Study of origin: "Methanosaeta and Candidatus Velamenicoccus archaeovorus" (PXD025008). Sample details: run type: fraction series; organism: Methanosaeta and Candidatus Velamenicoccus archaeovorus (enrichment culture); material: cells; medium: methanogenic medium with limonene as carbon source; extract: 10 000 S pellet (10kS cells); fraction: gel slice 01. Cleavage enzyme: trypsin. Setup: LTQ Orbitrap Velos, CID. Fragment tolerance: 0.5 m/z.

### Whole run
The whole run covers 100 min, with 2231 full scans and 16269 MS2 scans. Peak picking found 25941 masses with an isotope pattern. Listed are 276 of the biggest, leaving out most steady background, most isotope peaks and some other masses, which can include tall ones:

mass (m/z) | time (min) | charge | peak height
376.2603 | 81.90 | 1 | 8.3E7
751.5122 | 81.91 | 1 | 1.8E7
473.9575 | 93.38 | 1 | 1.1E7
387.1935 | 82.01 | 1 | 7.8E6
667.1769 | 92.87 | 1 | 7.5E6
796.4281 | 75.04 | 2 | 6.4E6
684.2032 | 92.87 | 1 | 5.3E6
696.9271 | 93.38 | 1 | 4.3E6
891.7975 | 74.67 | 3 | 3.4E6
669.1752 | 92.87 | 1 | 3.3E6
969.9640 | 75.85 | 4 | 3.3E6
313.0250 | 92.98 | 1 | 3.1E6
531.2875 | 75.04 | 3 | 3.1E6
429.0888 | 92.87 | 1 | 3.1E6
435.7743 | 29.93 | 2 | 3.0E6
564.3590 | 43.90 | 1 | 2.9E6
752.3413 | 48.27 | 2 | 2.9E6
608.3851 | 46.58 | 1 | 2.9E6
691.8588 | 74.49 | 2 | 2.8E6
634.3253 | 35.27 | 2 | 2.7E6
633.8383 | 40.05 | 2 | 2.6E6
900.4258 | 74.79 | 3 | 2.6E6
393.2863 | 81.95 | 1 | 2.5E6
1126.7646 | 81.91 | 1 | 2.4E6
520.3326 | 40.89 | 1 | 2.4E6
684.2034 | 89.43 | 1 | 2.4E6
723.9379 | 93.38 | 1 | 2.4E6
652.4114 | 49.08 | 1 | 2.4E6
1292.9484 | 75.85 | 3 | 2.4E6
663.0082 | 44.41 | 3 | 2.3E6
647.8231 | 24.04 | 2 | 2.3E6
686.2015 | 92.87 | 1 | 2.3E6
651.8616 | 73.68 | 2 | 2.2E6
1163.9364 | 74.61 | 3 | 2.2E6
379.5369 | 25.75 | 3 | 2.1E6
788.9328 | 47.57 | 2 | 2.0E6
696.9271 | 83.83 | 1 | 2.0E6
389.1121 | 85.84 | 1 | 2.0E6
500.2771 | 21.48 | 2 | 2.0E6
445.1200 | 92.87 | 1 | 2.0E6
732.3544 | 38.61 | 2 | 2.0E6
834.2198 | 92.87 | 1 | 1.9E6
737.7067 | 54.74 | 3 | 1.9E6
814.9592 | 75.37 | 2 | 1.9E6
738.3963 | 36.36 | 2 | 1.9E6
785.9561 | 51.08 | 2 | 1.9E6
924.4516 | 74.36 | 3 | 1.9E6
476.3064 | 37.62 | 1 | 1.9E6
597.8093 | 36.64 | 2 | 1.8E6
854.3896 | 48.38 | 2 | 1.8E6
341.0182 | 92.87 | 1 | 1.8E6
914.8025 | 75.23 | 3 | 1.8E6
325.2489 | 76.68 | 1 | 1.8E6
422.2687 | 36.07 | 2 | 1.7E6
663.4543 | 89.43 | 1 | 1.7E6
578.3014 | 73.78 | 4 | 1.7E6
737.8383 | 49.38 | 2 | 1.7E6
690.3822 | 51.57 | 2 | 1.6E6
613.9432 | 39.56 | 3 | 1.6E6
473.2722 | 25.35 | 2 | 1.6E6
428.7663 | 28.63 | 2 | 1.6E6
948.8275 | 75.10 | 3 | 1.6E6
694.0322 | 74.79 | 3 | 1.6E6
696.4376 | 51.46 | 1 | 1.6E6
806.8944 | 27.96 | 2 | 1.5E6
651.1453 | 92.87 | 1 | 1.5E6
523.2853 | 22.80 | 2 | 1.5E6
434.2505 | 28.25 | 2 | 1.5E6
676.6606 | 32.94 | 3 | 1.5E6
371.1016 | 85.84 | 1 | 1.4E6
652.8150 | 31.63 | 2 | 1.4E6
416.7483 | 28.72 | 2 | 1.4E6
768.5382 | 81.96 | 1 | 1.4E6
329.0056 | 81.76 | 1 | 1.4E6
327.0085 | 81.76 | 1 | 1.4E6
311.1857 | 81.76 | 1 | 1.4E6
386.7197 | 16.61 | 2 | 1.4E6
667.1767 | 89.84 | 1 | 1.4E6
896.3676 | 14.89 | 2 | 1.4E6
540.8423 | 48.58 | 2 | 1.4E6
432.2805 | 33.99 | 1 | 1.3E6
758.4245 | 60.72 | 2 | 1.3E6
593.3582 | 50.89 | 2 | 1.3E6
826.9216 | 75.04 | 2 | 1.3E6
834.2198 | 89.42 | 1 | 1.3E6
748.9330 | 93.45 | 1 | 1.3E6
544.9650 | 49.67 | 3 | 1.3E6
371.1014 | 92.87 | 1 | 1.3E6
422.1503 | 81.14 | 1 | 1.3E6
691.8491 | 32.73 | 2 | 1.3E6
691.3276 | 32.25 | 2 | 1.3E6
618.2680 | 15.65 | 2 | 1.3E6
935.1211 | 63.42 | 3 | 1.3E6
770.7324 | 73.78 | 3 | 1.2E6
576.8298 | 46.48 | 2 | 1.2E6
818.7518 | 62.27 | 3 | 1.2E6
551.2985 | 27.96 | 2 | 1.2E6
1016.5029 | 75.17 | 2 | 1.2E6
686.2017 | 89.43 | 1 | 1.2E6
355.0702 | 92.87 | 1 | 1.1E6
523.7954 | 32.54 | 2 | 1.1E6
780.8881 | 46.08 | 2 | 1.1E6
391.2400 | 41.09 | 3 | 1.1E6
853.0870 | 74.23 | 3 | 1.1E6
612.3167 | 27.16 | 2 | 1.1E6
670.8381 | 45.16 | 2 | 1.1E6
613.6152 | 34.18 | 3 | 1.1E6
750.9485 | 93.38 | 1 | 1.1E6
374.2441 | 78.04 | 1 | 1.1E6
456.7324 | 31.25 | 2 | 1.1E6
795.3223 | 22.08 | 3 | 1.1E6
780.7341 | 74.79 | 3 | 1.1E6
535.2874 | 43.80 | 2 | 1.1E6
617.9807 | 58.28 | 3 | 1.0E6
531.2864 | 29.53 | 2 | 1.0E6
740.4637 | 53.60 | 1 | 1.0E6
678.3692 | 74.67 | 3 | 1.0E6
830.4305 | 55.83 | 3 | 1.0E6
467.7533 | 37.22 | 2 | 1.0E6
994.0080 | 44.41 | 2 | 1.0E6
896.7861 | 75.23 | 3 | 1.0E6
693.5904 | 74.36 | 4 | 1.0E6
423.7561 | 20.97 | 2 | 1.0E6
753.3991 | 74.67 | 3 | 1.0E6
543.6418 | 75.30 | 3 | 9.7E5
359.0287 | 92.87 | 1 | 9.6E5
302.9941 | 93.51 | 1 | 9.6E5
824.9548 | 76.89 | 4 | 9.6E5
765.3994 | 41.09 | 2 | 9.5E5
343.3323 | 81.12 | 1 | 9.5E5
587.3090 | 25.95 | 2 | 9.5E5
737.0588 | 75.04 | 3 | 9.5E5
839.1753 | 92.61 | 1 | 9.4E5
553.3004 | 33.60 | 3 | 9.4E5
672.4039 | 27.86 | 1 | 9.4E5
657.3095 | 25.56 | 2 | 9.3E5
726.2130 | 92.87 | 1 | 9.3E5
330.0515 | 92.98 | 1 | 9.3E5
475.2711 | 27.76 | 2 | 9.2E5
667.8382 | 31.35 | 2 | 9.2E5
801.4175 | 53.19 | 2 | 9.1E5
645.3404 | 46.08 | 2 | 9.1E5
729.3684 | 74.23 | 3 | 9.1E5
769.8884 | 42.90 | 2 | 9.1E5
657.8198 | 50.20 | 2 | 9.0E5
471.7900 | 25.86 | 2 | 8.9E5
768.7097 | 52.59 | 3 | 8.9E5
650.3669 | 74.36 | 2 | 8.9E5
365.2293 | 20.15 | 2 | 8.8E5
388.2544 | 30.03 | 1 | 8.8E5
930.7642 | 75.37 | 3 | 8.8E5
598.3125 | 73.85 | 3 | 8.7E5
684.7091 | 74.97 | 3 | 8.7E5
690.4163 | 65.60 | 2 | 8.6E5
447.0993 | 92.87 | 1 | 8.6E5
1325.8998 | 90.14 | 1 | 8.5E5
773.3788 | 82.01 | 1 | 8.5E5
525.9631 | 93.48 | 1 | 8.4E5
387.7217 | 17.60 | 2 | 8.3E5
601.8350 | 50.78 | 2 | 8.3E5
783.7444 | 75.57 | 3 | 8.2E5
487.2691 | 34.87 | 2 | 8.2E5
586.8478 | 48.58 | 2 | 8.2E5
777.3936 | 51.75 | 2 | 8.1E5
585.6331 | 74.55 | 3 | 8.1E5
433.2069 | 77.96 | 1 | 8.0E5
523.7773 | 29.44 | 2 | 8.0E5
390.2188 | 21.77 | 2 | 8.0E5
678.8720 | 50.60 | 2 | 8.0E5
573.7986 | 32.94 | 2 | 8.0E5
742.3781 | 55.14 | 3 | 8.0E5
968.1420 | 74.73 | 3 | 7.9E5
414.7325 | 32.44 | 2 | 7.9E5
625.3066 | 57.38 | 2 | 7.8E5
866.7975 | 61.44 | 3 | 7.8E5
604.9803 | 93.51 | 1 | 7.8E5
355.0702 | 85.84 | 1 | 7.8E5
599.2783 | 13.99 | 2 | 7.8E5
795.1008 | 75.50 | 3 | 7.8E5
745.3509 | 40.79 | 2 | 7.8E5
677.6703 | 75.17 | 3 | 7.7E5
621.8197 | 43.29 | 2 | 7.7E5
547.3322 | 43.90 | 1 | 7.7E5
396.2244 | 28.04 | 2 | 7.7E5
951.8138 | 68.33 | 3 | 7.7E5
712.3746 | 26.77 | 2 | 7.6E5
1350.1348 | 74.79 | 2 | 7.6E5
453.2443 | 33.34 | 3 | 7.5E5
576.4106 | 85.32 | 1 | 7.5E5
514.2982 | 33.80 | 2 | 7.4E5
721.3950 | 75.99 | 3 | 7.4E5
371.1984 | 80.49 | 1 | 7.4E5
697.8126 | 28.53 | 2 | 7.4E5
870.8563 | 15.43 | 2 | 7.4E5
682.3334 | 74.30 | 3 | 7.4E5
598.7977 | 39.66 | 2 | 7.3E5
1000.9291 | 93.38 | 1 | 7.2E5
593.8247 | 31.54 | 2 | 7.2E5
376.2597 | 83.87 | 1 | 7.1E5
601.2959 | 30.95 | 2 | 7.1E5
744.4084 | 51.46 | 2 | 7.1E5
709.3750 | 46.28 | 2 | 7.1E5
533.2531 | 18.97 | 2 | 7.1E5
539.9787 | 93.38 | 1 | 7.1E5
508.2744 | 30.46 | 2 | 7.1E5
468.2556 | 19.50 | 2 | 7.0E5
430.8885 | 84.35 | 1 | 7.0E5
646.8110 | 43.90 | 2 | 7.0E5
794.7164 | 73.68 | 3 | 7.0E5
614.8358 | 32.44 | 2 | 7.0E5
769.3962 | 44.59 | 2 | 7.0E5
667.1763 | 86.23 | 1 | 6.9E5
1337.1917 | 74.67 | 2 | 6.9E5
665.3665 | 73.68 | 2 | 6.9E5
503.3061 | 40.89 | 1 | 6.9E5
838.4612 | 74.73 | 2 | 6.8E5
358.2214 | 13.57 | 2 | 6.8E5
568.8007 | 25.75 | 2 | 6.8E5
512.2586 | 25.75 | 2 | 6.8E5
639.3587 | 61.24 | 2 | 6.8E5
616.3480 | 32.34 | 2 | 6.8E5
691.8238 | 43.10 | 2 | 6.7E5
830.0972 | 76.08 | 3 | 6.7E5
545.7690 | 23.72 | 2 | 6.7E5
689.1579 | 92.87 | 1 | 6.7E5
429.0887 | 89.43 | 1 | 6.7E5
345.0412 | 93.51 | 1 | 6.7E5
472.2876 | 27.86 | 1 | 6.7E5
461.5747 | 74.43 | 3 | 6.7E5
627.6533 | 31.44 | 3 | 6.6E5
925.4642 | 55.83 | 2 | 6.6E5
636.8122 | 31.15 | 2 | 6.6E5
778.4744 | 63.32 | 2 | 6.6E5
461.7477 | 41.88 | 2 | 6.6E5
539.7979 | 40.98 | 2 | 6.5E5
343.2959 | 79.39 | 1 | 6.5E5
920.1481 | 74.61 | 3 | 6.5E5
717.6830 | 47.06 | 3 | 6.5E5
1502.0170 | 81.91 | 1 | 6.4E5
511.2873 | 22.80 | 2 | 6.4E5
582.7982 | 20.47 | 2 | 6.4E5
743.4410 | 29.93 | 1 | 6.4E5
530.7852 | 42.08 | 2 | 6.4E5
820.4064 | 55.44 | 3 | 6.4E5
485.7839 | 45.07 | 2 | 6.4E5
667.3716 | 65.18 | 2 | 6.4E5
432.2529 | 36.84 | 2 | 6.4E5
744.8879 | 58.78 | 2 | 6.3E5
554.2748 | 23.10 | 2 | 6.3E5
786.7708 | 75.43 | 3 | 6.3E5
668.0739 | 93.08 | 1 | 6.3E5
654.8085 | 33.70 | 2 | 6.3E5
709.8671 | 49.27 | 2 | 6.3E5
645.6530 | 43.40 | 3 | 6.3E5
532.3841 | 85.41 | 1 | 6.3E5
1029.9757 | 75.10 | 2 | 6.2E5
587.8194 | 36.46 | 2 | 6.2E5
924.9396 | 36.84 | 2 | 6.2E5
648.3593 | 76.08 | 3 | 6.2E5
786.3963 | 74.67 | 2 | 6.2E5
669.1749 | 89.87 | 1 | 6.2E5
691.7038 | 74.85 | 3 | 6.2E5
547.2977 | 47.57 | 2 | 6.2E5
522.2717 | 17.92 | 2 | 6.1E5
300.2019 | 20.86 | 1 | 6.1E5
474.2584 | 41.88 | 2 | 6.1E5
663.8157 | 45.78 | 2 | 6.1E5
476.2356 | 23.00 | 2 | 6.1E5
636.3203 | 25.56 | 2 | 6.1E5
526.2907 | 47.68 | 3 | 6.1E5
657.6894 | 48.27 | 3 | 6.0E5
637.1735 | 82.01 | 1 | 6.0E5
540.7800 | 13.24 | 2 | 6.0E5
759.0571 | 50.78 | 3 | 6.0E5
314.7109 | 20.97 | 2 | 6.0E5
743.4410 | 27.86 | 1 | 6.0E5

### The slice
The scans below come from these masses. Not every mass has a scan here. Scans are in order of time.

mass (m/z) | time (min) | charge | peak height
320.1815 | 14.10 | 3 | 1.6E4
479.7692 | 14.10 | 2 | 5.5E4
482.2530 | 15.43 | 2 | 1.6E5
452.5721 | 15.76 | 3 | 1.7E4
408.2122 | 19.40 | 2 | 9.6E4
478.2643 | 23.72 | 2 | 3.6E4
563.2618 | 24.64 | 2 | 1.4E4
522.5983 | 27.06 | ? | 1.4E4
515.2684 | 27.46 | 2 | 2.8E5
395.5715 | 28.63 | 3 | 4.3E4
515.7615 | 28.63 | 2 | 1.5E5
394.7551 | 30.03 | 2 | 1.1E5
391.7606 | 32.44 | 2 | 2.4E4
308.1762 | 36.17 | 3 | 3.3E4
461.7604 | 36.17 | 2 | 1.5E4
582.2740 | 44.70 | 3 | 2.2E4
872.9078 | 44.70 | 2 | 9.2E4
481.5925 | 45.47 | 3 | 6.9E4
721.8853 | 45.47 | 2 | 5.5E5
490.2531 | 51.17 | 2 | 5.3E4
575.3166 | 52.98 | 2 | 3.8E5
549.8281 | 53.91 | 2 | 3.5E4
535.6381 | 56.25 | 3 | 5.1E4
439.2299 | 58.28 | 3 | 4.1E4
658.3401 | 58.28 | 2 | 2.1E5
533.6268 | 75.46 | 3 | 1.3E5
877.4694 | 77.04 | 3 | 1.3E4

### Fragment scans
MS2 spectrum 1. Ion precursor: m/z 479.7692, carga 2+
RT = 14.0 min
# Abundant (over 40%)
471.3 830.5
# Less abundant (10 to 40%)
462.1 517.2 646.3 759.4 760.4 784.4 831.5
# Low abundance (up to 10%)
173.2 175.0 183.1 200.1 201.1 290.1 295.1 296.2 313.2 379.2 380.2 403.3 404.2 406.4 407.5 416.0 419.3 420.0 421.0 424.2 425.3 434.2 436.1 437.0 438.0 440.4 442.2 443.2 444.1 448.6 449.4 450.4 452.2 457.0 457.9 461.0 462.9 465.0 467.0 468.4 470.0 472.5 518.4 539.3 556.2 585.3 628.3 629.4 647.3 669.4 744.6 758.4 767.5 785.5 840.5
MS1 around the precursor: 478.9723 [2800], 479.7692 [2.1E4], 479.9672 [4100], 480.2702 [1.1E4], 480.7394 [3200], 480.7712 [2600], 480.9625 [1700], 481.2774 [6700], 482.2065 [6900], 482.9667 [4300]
Peptide: KALENIDR
Reliability: confident
Close rivals: none in contention
Ions assigned: 175.0 -> y1 | 183.1 -> b2-17 | 290.1 -> y2 | 403.3 -> y3 | 425.3 -> b4-17 | 442.2 -> b4 | 517.2 -> y4 | 518.4 -> y4+i | 628.3 -> y5-18 | 646.3 -> y5 | 647.3 -> y5+i | 759.4 -> y6 | 760.4 -> y6+i | 767.5 -> b7-17 | 784.4 -> b7 | 785.5 -> b7+i | 830.5 -> y7 | 831.5 -> y7+i

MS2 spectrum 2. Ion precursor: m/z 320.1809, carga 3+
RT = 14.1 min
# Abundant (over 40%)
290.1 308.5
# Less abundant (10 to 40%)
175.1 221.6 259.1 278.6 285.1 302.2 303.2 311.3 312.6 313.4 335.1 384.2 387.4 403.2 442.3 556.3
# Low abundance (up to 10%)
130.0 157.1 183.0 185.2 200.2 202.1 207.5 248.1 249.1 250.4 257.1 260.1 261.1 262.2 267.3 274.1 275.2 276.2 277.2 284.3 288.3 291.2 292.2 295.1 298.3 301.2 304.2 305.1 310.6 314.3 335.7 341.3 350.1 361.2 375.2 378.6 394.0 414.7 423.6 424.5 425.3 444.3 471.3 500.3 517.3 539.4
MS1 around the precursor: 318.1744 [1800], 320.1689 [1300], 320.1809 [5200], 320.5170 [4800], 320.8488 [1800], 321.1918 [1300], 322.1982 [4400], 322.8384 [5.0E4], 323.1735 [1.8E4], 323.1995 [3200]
Same neutral mass as scan 1, in a different charge state and at about the same time. Shared peaks include scan 1's b4, y1, y2, y3 and y4.
Peptide: KALENIDR
Reliability: confident
Close rivals: none in contention
Ions assigned: 175.1 -> y1 | 200.2 -> b2 | 221.6 -> b4^2 | 259.1 -> y4^2 | 278.6 -> b5^2 | 290.1 -> y2 | 335.1 -> b6^2 | 384.2 -> b7-17^2 or b7-18^2 | 403.2 -> y3 | 442.3 -> b4 | 500.3 -> y4-17 | 517.3 -> y4 | 556.3 -> b5

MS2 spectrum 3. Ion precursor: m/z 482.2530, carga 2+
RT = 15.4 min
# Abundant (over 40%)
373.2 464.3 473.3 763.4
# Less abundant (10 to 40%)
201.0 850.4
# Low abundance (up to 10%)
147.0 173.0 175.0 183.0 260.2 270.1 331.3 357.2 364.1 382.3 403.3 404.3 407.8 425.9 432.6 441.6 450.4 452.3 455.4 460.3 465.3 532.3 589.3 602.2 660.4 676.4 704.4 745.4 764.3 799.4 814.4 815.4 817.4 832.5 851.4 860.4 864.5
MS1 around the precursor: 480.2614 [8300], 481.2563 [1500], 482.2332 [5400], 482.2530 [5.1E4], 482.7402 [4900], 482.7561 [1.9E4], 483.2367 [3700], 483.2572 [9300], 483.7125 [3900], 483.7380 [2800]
Peptide: ISSSEEAIK
Reliability: confident
Close rivals: none in contention
Ions assigned: 173.0 -> a2 | 201.0 -> b2 | 331.3 -> y3 | 373.2 -> y7-18^2 | 382.3 -> y7^2 | 425.9 -> y8^2 | 460.3 -> y4 | 473.3 -> precursor-18^2 | 589.3 -> y5 | 676.4 -> y6 | 745.4 -> y7-18 | 763.4 -> y7 | 764.3 -> y7+i | 817.4 -> b8 | 832.5 -> y8-18 | 850.4 -> y8 | 851.4 -> y8+i

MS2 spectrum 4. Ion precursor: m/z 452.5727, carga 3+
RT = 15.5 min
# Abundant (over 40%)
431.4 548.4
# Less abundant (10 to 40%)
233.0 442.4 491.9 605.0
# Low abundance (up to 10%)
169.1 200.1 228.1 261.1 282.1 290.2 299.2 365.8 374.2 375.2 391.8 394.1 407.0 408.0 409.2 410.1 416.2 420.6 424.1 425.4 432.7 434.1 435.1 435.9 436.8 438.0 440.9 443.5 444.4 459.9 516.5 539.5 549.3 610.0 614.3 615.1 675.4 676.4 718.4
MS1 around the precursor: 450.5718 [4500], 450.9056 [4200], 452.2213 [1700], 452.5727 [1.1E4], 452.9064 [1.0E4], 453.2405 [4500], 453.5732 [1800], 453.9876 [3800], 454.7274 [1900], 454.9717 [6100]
Peptide: M(ox)IIVTSSTGM(ox)KR
Reliability: leaning
Close rivals: none in contention
Ions assigned: 233.0 -> a2 | 261.1 -> b2 | 374.2 -> b3 | 375.2 -> b3+i | 391.8 -> y7^2 | 416.2 -> b8-18^2 | 425.4 -> b8^2 | 442.4 -> y8^2 | 491.9 -> y9^2 | 548.4 -> y10^2 | 605.0 -> y11^2

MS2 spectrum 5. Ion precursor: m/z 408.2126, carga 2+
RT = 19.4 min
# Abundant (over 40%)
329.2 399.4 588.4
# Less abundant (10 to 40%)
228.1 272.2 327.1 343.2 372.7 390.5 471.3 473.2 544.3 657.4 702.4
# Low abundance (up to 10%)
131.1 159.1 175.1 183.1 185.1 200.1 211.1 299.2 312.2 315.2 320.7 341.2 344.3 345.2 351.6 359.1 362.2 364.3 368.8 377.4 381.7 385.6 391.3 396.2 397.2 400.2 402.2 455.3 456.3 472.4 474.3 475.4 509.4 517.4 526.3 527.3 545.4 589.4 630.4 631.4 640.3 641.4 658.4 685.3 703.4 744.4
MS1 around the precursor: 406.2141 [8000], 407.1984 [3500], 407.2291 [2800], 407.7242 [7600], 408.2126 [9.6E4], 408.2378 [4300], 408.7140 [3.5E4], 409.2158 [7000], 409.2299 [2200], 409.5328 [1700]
Peptide: ASWQAPR
Reliability: fairly confident
Close rivals: none in contention
Ions assigned: 175.1 -> y1 | 272.2 -> y2 | 327.1 -> b3-18 | 329.2 -> y5^2 | 343.2 -> y3 | 345.2 -> b3 | 372.7 -> y6^2 | 399.4 -> precursor-18^2 | 455.3 -> b4-18 | 471.3 -> y4 | 472.4 -> y4+i | 473.2 -> b4 | 474.3 -> b4+i | 526.3 -> b5-18 | 527.3 -> b5-17 | 544.3 -> b5 | 545.4 -> b5+i | 657.4 -> y5 | 658.4 -> y5+i

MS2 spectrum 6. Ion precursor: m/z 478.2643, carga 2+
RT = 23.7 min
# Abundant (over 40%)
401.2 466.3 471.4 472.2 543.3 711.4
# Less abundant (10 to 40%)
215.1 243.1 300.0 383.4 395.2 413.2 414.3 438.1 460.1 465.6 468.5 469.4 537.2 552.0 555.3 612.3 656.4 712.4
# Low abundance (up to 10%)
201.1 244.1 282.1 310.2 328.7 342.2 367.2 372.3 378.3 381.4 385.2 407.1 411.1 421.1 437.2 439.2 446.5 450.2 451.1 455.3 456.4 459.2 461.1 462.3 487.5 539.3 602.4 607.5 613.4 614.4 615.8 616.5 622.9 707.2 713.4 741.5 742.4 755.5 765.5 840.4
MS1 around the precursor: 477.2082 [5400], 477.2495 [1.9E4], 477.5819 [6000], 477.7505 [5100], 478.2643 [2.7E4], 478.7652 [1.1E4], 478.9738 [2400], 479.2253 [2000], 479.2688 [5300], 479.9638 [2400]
Peptide: EAVLAAPER
Reliability: fairly confident
Close rivals: none in contention
Ions assigned: 201.1 -> b2 | 282.1 -> b3-18 | 385.2 -> a4 | 395.2 -> b4-18 | 401.2 -> y3 | 413.2 -> b4 | 466.3 -> b5-18 | 472.2 -> y4 | 537.2 -> b6-18 | 543.3 -> y5 | 555.3 -> b6 | 656.4 -> y6 | 755.5 -> y7

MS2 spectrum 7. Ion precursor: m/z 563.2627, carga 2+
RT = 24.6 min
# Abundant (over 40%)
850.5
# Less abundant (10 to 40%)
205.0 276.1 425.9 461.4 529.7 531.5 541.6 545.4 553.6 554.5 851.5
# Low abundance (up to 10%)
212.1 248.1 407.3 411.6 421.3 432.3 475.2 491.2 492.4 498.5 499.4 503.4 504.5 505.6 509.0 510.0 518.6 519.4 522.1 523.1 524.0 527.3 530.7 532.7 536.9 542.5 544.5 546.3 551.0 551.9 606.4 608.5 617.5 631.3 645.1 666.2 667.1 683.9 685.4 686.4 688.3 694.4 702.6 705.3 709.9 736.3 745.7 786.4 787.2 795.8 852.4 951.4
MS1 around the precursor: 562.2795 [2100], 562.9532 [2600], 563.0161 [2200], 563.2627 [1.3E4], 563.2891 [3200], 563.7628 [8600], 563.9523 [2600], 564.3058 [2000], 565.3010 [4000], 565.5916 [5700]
Peptide: M(ox)GAPM(ox)NAFVR
Reliability: confident
Close rivals: none in contention
Ions assigned: 205.0 -> b2 | 248.1 -> a3 | 276.1 -> b3 | 421.3 -> y3 | 425.9 -> y7^2 | 461.4 -> y8^2 | 492.4 -> y4 | 554.5 -> precursor-18^2 | 606.4 -> y5 | 688.3 -> b7-17 | 705.3 -> b7 | 850.5 -> y7 | 851.5 -> y7+i | 951.4 -> b9

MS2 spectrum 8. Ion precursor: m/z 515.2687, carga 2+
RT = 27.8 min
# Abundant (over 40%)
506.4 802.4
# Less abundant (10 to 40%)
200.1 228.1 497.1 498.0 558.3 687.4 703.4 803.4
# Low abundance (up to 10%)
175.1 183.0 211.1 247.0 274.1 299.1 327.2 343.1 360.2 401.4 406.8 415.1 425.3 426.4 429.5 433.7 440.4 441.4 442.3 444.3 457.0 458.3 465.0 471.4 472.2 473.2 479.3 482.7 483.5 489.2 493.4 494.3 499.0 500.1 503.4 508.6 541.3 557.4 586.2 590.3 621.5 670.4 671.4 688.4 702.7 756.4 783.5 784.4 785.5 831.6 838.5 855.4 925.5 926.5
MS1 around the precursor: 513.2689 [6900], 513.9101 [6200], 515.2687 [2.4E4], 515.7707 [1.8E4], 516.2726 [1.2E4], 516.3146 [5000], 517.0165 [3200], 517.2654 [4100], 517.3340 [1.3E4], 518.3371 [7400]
Peptide: NLDENGIVR
Reliability: confident
Close rivals: none in contention
Ions assigned: 175.1 -> y1 | 200.1 -> a2 | 211.1 -> b2-17 | 228.1 -> b2 | 274.1 -> y2 | 343.1 -> b3 | 444.3 -> y4 | 458.3 -> y8^2 | 472.2 -> b4 | 506.4 -> precursor-18^2 | 541.3 -> y5-17 | 558.3 -> y5 | 586.2 -> b5 | 670.4 -> y6-17 | 687.4 -> y6 | 688.4 -> y6+i | 756.4 -> b7 | 802.4 -> y7 | 803.4 -> y7+i | 838.5 -> b8-17 | 855.4 -> b8

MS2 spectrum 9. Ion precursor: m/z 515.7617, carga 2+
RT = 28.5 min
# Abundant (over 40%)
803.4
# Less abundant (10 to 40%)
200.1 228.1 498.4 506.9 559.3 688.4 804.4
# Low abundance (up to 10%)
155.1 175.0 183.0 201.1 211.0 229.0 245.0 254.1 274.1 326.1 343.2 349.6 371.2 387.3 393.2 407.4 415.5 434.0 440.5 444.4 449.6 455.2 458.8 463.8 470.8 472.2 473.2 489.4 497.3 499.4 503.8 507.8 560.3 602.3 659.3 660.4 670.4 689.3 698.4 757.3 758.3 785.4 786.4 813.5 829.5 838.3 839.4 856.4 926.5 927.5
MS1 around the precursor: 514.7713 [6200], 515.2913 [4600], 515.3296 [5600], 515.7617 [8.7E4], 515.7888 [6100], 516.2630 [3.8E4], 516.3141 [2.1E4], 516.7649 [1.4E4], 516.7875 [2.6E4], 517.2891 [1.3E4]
Against scan 8, this peptide measures about 0.99 Da heavier. Shared peaks include that scan's b2, b3, b4, y1, y2, y4 and y8^2.
Peptide: NLDEN(deam)GIVR
Reliability: confident
Close rivals: none in contention
Ions assigned: 175.0 -> y1 | 200.1 -> a2 | 211.0 -> b2-17 | 228.1 -> b2 | 274.1 -> y2 | 343.2 -> b3 | 444.4 -> y4 | 458.8 -> y8^2 | 472.2 -> b4 | 473.2 -> b4+i | 506.9 -> precursor-18^2 | 559.3 -> y5 | 560.3 -> y5+i | 688.4 -> y6 | 689.3 -> y6+i | 757.3 -> b7 | 785.4 -> y7-18 | 803.4 -> y7 | 804.4 -> y7+i | 856.4 -> b8

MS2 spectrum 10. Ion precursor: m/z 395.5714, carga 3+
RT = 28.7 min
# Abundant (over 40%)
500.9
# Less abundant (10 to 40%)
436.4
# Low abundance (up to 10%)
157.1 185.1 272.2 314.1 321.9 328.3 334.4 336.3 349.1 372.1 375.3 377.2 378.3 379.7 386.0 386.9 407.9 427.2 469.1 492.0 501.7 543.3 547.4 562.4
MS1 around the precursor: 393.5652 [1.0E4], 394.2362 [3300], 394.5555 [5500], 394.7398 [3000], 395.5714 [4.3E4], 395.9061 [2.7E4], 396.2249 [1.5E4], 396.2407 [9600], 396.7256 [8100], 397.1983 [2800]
Peptide: AIELSKPGTLR
Reliability: confident
Close rivals: none in contention
Ions assigned: 185.1 -> b2 | 321.9 -> b6^2 | 379.7 -> y7^2 | 436.4 -> y8^2 | 500.9 -> y9^2 | 543.3 -> y5

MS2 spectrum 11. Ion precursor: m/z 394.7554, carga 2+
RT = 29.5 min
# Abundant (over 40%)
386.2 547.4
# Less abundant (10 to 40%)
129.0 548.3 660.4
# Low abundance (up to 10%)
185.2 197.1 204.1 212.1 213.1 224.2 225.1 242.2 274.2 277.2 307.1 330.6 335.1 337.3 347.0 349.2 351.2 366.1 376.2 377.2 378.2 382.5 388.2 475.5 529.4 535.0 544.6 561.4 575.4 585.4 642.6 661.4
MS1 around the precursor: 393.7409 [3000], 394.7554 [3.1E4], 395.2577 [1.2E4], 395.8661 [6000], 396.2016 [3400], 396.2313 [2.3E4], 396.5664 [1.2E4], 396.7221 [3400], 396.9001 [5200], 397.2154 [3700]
Peptide: KIPFVGK
Reliability: confident
Close rivals: none in contention
Ions assigned: 129.0 -> y1-18 | 225.1 -> b2-17 | 242.2 -> b2 | 529.4 -> y5-18 | 547.4 -> y5 | 548.3 -> y5+i | 660.4 -> y6 | 661.4 -> y6+i

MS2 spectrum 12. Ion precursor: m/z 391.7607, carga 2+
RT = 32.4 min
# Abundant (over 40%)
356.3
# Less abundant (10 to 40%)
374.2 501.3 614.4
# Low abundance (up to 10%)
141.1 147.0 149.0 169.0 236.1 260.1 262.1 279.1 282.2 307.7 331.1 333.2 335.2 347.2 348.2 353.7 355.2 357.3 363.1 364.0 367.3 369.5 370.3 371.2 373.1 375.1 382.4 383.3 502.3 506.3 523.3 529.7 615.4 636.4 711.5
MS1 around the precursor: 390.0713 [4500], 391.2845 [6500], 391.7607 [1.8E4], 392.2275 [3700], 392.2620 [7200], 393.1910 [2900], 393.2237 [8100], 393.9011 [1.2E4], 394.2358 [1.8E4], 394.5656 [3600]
Peptide: APLIQIK
Reliability: fairly confident
Close rivals: none in contention
Ions assigned: 141.1 -> a2 | 169.0 -> b2 | 282.2 -> b3 | 307.7 -> y5^2 | 356.3 -> y6^2 | 370.3 -> y3-18 | 501.3 -> y4 | 502.3 -> y4+i | 614.4 -> y5 | 615.4 -> y5+i | 636.4 -> b6 | 711.5 -> y6

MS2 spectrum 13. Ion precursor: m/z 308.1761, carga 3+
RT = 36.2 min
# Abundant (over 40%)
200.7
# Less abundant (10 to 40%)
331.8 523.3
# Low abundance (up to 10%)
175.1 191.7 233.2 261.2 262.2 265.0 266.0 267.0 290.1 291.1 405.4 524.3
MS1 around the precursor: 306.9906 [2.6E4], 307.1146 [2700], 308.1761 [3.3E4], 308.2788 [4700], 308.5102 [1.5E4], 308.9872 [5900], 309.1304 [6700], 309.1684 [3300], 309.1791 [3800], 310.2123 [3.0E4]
Peptide: LFFDPKR
Reliability: confident
Close rivals: none in contention
Ions assigned: 200.7 -> y3^2 | 233.2 -> a2 | 261.2 -> b2 | 331.8 -> y5^2 | 405.4 -> y6^2 | 523.3 -> b4 | 524.3 -> b4+i

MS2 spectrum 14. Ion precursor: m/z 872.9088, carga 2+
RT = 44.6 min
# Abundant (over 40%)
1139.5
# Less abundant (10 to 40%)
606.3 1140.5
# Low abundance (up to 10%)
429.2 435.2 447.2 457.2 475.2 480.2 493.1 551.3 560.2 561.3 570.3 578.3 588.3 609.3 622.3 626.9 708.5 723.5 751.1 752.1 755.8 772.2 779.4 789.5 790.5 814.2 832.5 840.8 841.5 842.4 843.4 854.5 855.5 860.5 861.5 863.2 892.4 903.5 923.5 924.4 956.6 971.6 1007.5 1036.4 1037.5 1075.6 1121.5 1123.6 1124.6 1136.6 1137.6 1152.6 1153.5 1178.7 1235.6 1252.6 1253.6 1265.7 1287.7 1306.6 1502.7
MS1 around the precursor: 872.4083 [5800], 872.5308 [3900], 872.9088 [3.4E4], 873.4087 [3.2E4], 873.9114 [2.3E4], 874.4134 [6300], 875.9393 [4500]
Peptide: EISYIPAEGYAAGEM(ox)K
Reliability: confident
Close rivals: none in contention
Ions assigned: 475.2 -> b4-18 | 480.2 -> y4 | 493.1 -> b4 | 551.3 -> y5 | 570.3 -> y11^2 | 578.3 -> a5 | 588.3 -> b5-18 | 606.3 -> b5 | 622.3 -> y6 | 752.1 -> y14^2 | 842.4 -> y8 | 843.4 -> y8+i | 903.5 -> b8 | 1123.6 -> b10 | 1124.6 -> b10+i | 1139.5 -> y11 | 1140.5 -> y11+i | 1235.6 -> y12-17 | 1252.6 -> y12 | 1253.6 -> y12+i

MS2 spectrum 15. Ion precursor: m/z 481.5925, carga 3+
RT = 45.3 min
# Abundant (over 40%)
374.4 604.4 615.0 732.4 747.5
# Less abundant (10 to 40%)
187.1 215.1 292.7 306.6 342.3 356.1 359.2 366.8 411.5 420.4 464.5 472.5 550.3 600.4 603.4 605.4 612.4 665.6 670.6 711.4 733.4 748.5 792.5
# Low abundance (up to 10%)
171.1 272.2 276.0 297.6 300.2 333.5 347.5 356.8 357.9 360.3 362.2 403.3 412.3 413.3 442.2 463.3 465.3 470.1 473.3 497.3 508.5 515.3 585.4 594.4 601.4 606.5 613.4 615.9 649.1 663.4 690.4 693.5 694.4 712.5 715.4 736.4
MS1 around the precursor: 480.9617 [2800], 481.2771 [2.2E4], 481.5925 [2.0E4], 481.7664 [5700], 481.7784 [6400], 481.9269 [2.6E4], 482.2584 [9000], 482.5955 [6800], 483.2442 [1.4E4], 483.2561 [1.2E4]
Peptide: ITVNSPVQGDVWK
Reliability: confident
Close rivals: none in contention
Ions assigned: 187.1 -> a2 | 215.1 -> b2 | 306.6 -> b6^2 | 356.1 -> b7^2 | 357.9 -> y6-18^2 | 366.8 -> y6^2 | 420.4 -> b8^2 | 508.5 -> y9^2 | 515.3 -> b5 | 594.4 -> b6-18 | 604.4 -> y5 | 605.4 -> y5+i | 612.4 -> b6 | 613.4 -> b6+i | 615.0 -> y11^2 | 665.6 -> y12^2 | 693.5 -> b7-18 | 711.4 -> b7 | 712.5 -> b7+i | 732.4 -> y6 | 733.4 -> y6+i

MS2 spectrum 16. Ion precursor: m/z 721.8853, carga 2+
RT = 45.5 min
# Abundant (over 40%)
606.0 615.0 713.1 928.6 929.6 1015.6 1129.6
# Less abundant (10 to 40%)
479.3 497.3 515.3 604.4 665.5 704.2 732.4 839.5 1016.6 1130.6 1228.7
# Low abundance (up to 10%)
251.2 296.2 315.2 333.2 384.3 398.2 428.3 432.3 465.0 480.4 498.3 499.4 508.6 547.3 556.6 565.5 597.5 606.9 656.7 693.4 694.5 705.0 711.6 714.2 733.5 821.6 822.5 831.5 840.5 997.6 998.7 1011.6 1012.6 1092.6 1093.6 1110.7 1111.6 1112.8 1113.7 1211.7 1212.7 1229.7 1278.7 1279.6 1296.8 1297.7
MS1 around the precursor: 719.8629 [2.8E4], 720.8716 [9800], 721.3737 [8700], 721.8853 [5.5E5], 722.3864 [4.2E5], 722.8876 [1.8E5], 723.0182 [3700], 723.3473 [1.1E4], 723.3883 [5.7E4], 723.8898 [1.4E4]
The same neutral mass as scan 15, at another charge and at about the same time. Shared peaks include that scan's b5, b7, y5, y6, y9^2, y11^2 and y12^2.
Peptide: ITVNSPVQGDVWK
Reliability: confident
Close rivals: none in contention
Ions assigned: 296.2 -> b3-18 | 315.2 -> y2-18 | 333.2 -> y2 | 428.3 -> b4 | 432.3 -> y3 | 465.0 -> y8^2 | 497.3 -> b5-18 | 499.4 -> y9-18^2 | 508.6 -> y9^2 | 515.3 -> b5 | 547.3 -> y4 | 565.5 -> y10^2 | 604.4 -> y5 | 606.0 -> y11-18^2 | 615.0 -> y11^2 | 665.5 -> y12^2 | 693.4 -> b7-18 | 711.6 -> b7 | 713.1 -> precursor-18^2 | 732.4 -> y6 | 733.5 -> y6+i | 821.6 -> b8-18 | 822.5 -> b8-17 | 831.5 -> y7 | 839.5 -> b8 | 840.5 -> b8+i | 928.6 -> y8 | 929.6 -> y8+i | 997.6 -> y9-18 | 1011.6 -> b10 | 1012.6 -> b10+i | 1015.6 -> y9 | 1016.6 -> y9+i | 1092.6 -> b11-18 | 1093.6 -> b11-17 | 1110.7 -> b11 | 1129.6 -> y10 | 1130.6 -> y10+i | 1211.7 -> y11-17 | 1212.7 -> y11-17+i | 1228.7 -> y11 | 1229.7 -> y11+i | 1278.7 -> b12-18 | 1279.6 -> b12-17 | 1296.8 -> b12 | 1297.7 -> b12+i

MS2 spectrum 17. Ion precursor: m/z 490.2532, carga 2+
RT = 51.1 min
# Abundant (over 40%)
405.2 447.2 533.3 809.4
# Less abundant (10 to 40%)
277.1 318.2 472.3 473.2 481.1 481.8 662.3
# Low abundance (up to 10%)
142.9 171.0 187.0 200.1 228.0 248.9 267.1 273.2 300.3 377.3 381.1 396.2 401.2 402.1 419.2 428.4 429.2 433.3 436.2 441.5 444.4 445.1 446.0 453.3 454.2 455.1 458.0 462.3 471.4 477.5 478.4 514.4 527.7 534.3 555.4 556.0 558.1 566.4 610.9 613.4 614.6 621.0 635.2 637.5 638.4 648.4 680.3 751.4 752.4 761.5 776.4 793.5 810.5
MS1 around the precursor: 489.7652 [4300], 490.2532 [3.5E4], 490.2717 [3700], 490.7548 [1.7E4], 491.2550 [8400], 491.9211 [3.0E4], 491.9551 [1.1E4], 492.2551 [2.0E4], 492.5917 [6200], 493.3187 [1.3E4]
Peptide: GIFEPFNR
Reliability: leaning
Close rivals: none in contention
Ions assigned: 171.0 -> b2 | 300.3 -> b3-18 | 318.2 -> b3 | 405.2 -> y6^2 | 419.2 -> y3-17 or a4 | 436.2 -> y3 | 447.2 -> b4 | 481.1 -> precursor-18^2 | 533.3 -> y4 | 534.3 -> y4+i | 662.3 -> y5 | 809.4 -> y6 | 810.5 -> y6+i

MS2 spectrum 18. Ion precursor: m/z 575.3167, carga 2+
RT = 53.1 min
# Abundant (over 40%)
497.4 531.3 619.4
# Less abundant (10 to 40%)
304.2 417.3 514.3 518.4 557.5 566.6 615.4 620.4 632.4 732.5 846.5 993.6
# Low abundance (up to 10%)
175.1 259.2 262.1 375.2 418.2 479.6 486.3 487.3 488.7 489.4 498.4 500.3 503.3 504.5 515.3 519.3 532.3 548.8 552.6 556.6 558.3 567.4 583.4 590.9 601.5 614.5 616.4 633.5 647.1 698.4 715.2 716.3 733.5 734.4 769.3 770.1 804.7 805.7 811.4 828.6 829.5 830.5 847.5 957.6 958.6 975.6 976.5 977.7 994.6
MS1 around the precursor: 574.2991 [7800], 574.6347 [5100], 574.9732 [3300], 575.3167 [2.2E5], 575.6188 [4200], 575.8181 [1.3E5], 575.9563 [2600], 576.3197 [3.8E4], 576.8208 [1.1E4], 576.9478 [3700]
Peptide: GVFNITTLER
Reliability: confident
Close rivals: none in contention
Ions assigned: 304.2 -> y2 or b3 | 417.3 -> y3 | 418.2 -> b4 | 497.4 -> y8^2 | 503.3 -> a5 | 514.3 -> b5-17 | 515.3 -> b5-17+i | 518.4 -> y4 | 519.3 -> y4+i | 531.3 -> b5 | 532.3 -> b5+i | 566.6 -> precursor-18^2 | 615.4 -> b6-17 | 616.4 -> b6-17+i | 619.4 -> y5 | 620.4 -> y5+i | 632.4 -> b6 | 633.5 -> b6+i | 732.5 -> y6 | 733.5 -> b7 | 734.4 -> b7+i | 846.5 -> y7 or b8 | 993.6 -> y8 | 994.6 -> y8+i

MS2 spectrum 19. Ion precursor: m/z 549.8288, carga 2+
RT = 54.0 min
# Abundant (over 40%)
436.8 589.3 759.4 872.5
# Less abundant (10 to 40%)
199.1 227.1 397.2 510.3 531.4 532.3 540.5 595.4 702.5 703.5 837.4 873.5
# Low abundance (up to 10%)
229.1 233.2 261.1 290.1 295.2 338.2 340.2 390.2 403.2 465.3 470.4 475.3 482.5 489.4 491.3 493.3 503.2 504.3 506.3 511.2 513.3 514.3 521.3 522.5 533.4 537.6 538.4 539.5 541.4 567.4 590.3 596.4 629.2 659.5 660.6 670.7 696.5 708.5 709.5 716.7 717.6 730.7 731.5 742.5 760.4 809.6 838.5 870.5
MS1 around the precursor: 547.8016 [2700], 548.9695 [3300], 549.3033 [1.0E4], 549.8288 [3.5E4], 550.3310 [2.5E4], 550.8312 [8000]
Peptide: IIIGLGEIDR
Reliability: confident
Close rivals: none in contention
Ions assigned: 199.1 -> a2 | 227.1 -> b2 | 290.1 -> y2 | 340.2 -> b3 | 397.2 -> b4 | 403.2 -> y3 | 436.8 -> y8^2 | 510.3 -> b5 | 511.2 -> b5+i | 532.3 -> y4 | 533.4 -> y4+i | 567.4 -> b6 | 589.3 -> y5 | 590.3 -> y5+i | 696.5 -> b7 | 702.5 -> y6 | 703.5 -> y6+i | 759.4 -> y7 | 760.4 -> y7+i | 809.6 -> b8 | 872.5 -> y8 | 873.5 -> y8+i

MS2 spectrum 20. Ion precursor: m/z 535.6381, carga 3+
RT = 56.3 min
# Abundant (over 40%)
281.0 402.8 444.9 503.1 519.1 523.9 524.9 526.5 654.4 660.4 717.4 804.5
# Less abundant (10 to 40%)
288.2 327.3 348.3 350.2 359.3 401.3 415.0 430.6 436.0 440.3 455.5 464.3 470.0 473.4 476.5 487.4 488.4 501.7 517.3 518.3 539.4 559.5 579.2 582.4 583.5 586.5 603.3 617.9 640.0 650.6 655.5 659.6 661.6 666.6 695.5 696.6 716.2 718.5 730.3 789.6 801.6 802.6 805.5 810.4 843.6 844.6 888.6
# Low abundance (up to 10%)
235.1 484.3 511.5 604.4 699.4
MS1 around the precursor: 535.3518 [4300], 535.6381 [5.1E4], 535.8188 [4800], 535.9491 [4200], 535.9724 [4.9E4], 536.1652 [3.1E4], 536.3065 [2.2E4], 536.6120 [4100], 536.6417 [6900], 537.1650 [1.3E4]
Peptide: KVVLVDFSGGDSLIR
Reliability: confident
Close rivals: none in contention
Ions assigned: 288.2 -> y2 | 327.3 -> b3 | 359.3 -> y7^2 | 401.3 -> y3 | 402.8 -> y8^2 | 440.3 -> b4 | 444.9 -> b8^2 | 473.4 -> b9^2 | 476.5 -> y9^2 | 488.4 -> y4 | 501.7 -> b10^2 | 539.4 -> b5 | 559.5 -> b11^2 | 583.5 -> y11^2 | 603.3 -> y5 or b12^2 | 640.0 -> y12^2 | 650.6 -> b13-18^2 | 654.4 -> b6 | 655.5 -> b6+i | 659.6 -> b13^2 | 660.4 -> y6 | 661.6 -> y6+i | 716.2 -> b14^2 | 717.4 -> y7 | 718.5 -> y7+i | 801.6 -> b7 | 802.6 -> b7+i | 804.5 -> y8 | 805.5 -> y8+i | 888.6 -> b8

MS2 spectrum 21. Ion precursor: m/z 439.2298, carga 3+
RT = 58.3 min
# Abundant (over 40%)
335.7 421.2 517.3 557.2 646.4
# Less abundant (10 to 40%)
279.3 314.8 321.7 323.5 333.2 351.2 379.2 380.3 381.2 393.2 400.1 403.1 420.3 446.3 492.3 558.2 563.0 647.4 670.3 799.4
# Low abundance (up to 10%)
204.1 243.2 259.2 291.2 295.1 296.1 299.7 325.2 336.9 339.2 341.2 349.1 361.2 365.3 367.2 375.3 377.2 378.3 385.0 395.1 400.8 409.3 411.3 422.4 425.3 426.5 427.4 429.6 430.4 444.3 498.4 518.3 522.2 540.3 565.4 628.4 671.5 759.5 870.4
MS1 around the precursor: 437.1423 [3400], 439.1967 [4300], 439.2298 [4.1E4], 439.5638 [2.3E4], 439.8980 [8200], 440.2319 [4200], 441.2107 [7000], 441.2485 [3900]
Peptide: ADEQLIEALEGK
Reliability: confident
Close rivals: none in contention
Ions assigned: 204.1 -> y2 | 259.2 -> y5^2 | 279.3 -> b5^2 | 314.8 -> y6-18^2 | 333.2 -> y3 | 335.7 -> b6^2 | 400.1 -> b7^2 | 444.3 -> b4 | 446.3 -> y4 | 517.3 -> y5 | 518.3 -> y5+i | 540.3 -> b5-17 | 557.2 -> b5 or b10^2 | 565.4 -> y10^2 | 646.4 -> y6 | 647.4 -> y6+i | 670.3 -> b6 | 671.5 -> b6+i | 759.5 -> y7 | 799.4 -> b7 | 870.4 -> b8

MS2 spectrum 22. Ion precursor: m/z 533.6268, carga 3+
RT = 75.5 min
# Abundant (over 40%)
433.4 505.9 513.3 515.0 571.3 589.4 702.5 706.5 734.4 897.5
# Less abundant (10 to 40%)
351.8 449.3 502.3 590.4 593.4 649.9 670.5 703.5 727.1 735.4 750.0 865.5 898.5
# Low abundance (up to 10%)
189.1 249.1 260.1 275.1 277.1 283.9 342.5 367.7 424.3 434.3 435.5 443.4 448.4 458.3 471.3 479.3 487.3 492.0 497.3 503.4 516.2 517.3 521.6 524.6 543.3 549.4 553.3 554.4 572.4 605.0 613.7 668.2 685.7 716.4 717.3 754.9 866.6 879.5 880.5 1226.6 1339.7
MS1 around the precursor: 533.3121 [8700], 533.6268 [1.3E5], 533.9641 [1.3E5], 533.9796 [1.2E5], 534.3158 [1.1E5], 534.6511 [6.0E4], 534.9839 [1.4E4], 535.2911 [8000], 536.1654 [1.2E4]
Peptide: TQEVLYYISELLK
Reliability: confident
Close rivals: none in contention
Ions assigned: 260.1 -> y2 | 351.8 -> y6^2 | 367.7 -> b6^2 | 424.3 -> y7-18^2 | 433.4 -> y7^2 | 449.3 -> b7^2 | 458.3 -> b4 | 502.3 -> y4 | 503.4 -> y4+i | 505.9 -> b8^2 | 515.0 -> y8^2 | 543.3 -> a5 | 549.4 -> b9^2 | 553.3 -> b5-18 | 571.3 -> b5 or y9^2 | 589.4 -> y5 | 590.4 -> y5+i | 613.7 -> b10^2 | 670.5 -> b11^2 | 685.7 -> y11^2 | 702.5 -> y6 | 703.5 -> y6+i | 716.4 -> b6-18 | 717.3 -> b6-18+i | 727.1 -> b12^2 | 734.4 -> b6 | 735.4 -> b6+i | 865.5 -> y7 | 866.6 -> y7+i | 879.5 -> b7-18 | 880.5 -> b7-18+i | 897.5 -> b7 | 898.5 -> b7+i | 1226.6 -> b10 | 1339.7 -> b11

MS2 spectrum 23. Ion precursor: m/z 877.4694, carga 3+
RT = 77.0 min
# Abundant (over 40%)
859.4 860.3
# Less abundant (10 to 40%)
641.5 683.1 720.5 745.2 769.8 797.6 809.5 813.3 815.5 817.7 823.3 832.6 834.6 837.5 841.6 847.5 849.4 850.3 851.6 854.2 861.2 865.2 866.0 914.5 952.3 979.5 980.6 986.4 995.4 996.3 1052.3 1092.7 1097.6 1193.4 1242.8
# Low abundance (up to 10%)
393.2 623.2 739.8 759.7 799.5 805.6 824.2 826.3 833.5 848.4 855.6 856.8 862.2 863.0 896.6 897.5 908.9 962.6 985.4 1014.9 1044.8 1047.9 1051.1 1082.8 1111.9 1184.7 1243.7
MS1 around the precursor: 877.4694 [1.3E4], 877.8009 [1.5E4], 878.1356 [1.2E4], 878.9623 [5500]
Peptide: GEIDLLSSVAAQAALVIENTELM(ox)VK
Reliability: fairly confident
Close rivals: none in contention
Ions assigned: 393.2 -> y3 | 641.5 -> b6 | 720.5 -> b15^2 | 815.5 -> b8 | 817.7 -> b17-18^2 | 859.4 -> y16^2 | 908.9 -> y17^2 | 914.5 -> b9 | 952.3 -> y18^2 | 962.6 -> y8-17 | 979.5 -> y8 | 980.6 -> y8+i | 1052.3 -> y20^2 | 1092.7 -> y9 | 1184.7 -> b12 | 1193.4 -> b23^2 | 1242.8 -> b24^2

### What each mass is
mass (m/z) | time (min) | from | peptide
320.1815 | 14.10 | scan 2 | KALENIDR
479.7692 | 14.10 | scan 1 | KALENIDR
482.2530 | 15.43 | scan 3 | ISSSEEAIK
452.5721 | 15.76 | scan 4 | M(ox)IIVTSSTGM(ox)KR (uncertain)
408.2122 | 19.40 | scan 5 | ASWQAPR
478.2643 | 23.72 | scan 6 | EAVLAAPER
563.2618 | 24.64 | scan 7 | M(ox)GAPM(ox)NAFVR
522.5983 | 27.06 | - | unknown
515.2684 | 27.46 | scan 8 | NLDENGIVR
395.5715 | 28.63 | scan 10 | AIELSKPGTLR
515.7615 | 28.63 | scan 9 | NLDEN(deam)GIVR
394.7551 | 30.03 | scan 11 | KIPFVGK
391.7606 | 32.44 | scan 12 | APLIQIK
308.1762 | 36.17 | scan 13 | LFFDPKR
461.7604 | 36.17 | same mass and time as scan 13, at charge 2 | LFFDPKR
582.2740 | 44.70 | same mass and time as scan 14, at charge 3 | EISYIPAEGYAAGEM(ox)K
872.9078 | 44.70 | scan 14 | EISYIPAEGYAAGEM(ox)K
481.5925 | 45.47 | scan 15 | ITVNSPVQGDVWK
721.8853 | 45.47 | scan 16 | ITVNSPVQGDVWK
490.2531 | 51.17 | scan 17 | GIFEPFNR (uncertain)
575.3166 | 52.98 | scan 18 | GVFNITTLER
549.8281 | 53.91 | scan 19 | IIIGLGEIDR
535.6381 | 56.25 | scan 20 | KVVLVDFSGGDSLIR
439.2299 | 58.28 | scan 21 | ADEQLIEALEGK
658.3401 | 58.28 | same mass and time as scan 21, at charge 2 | ADEQLIEALEGK
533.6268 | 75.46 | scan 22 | TQEVLYYISELLK
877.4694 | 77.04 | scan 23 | GEIDLLSSVAAQAALVIENTELM(ox)VK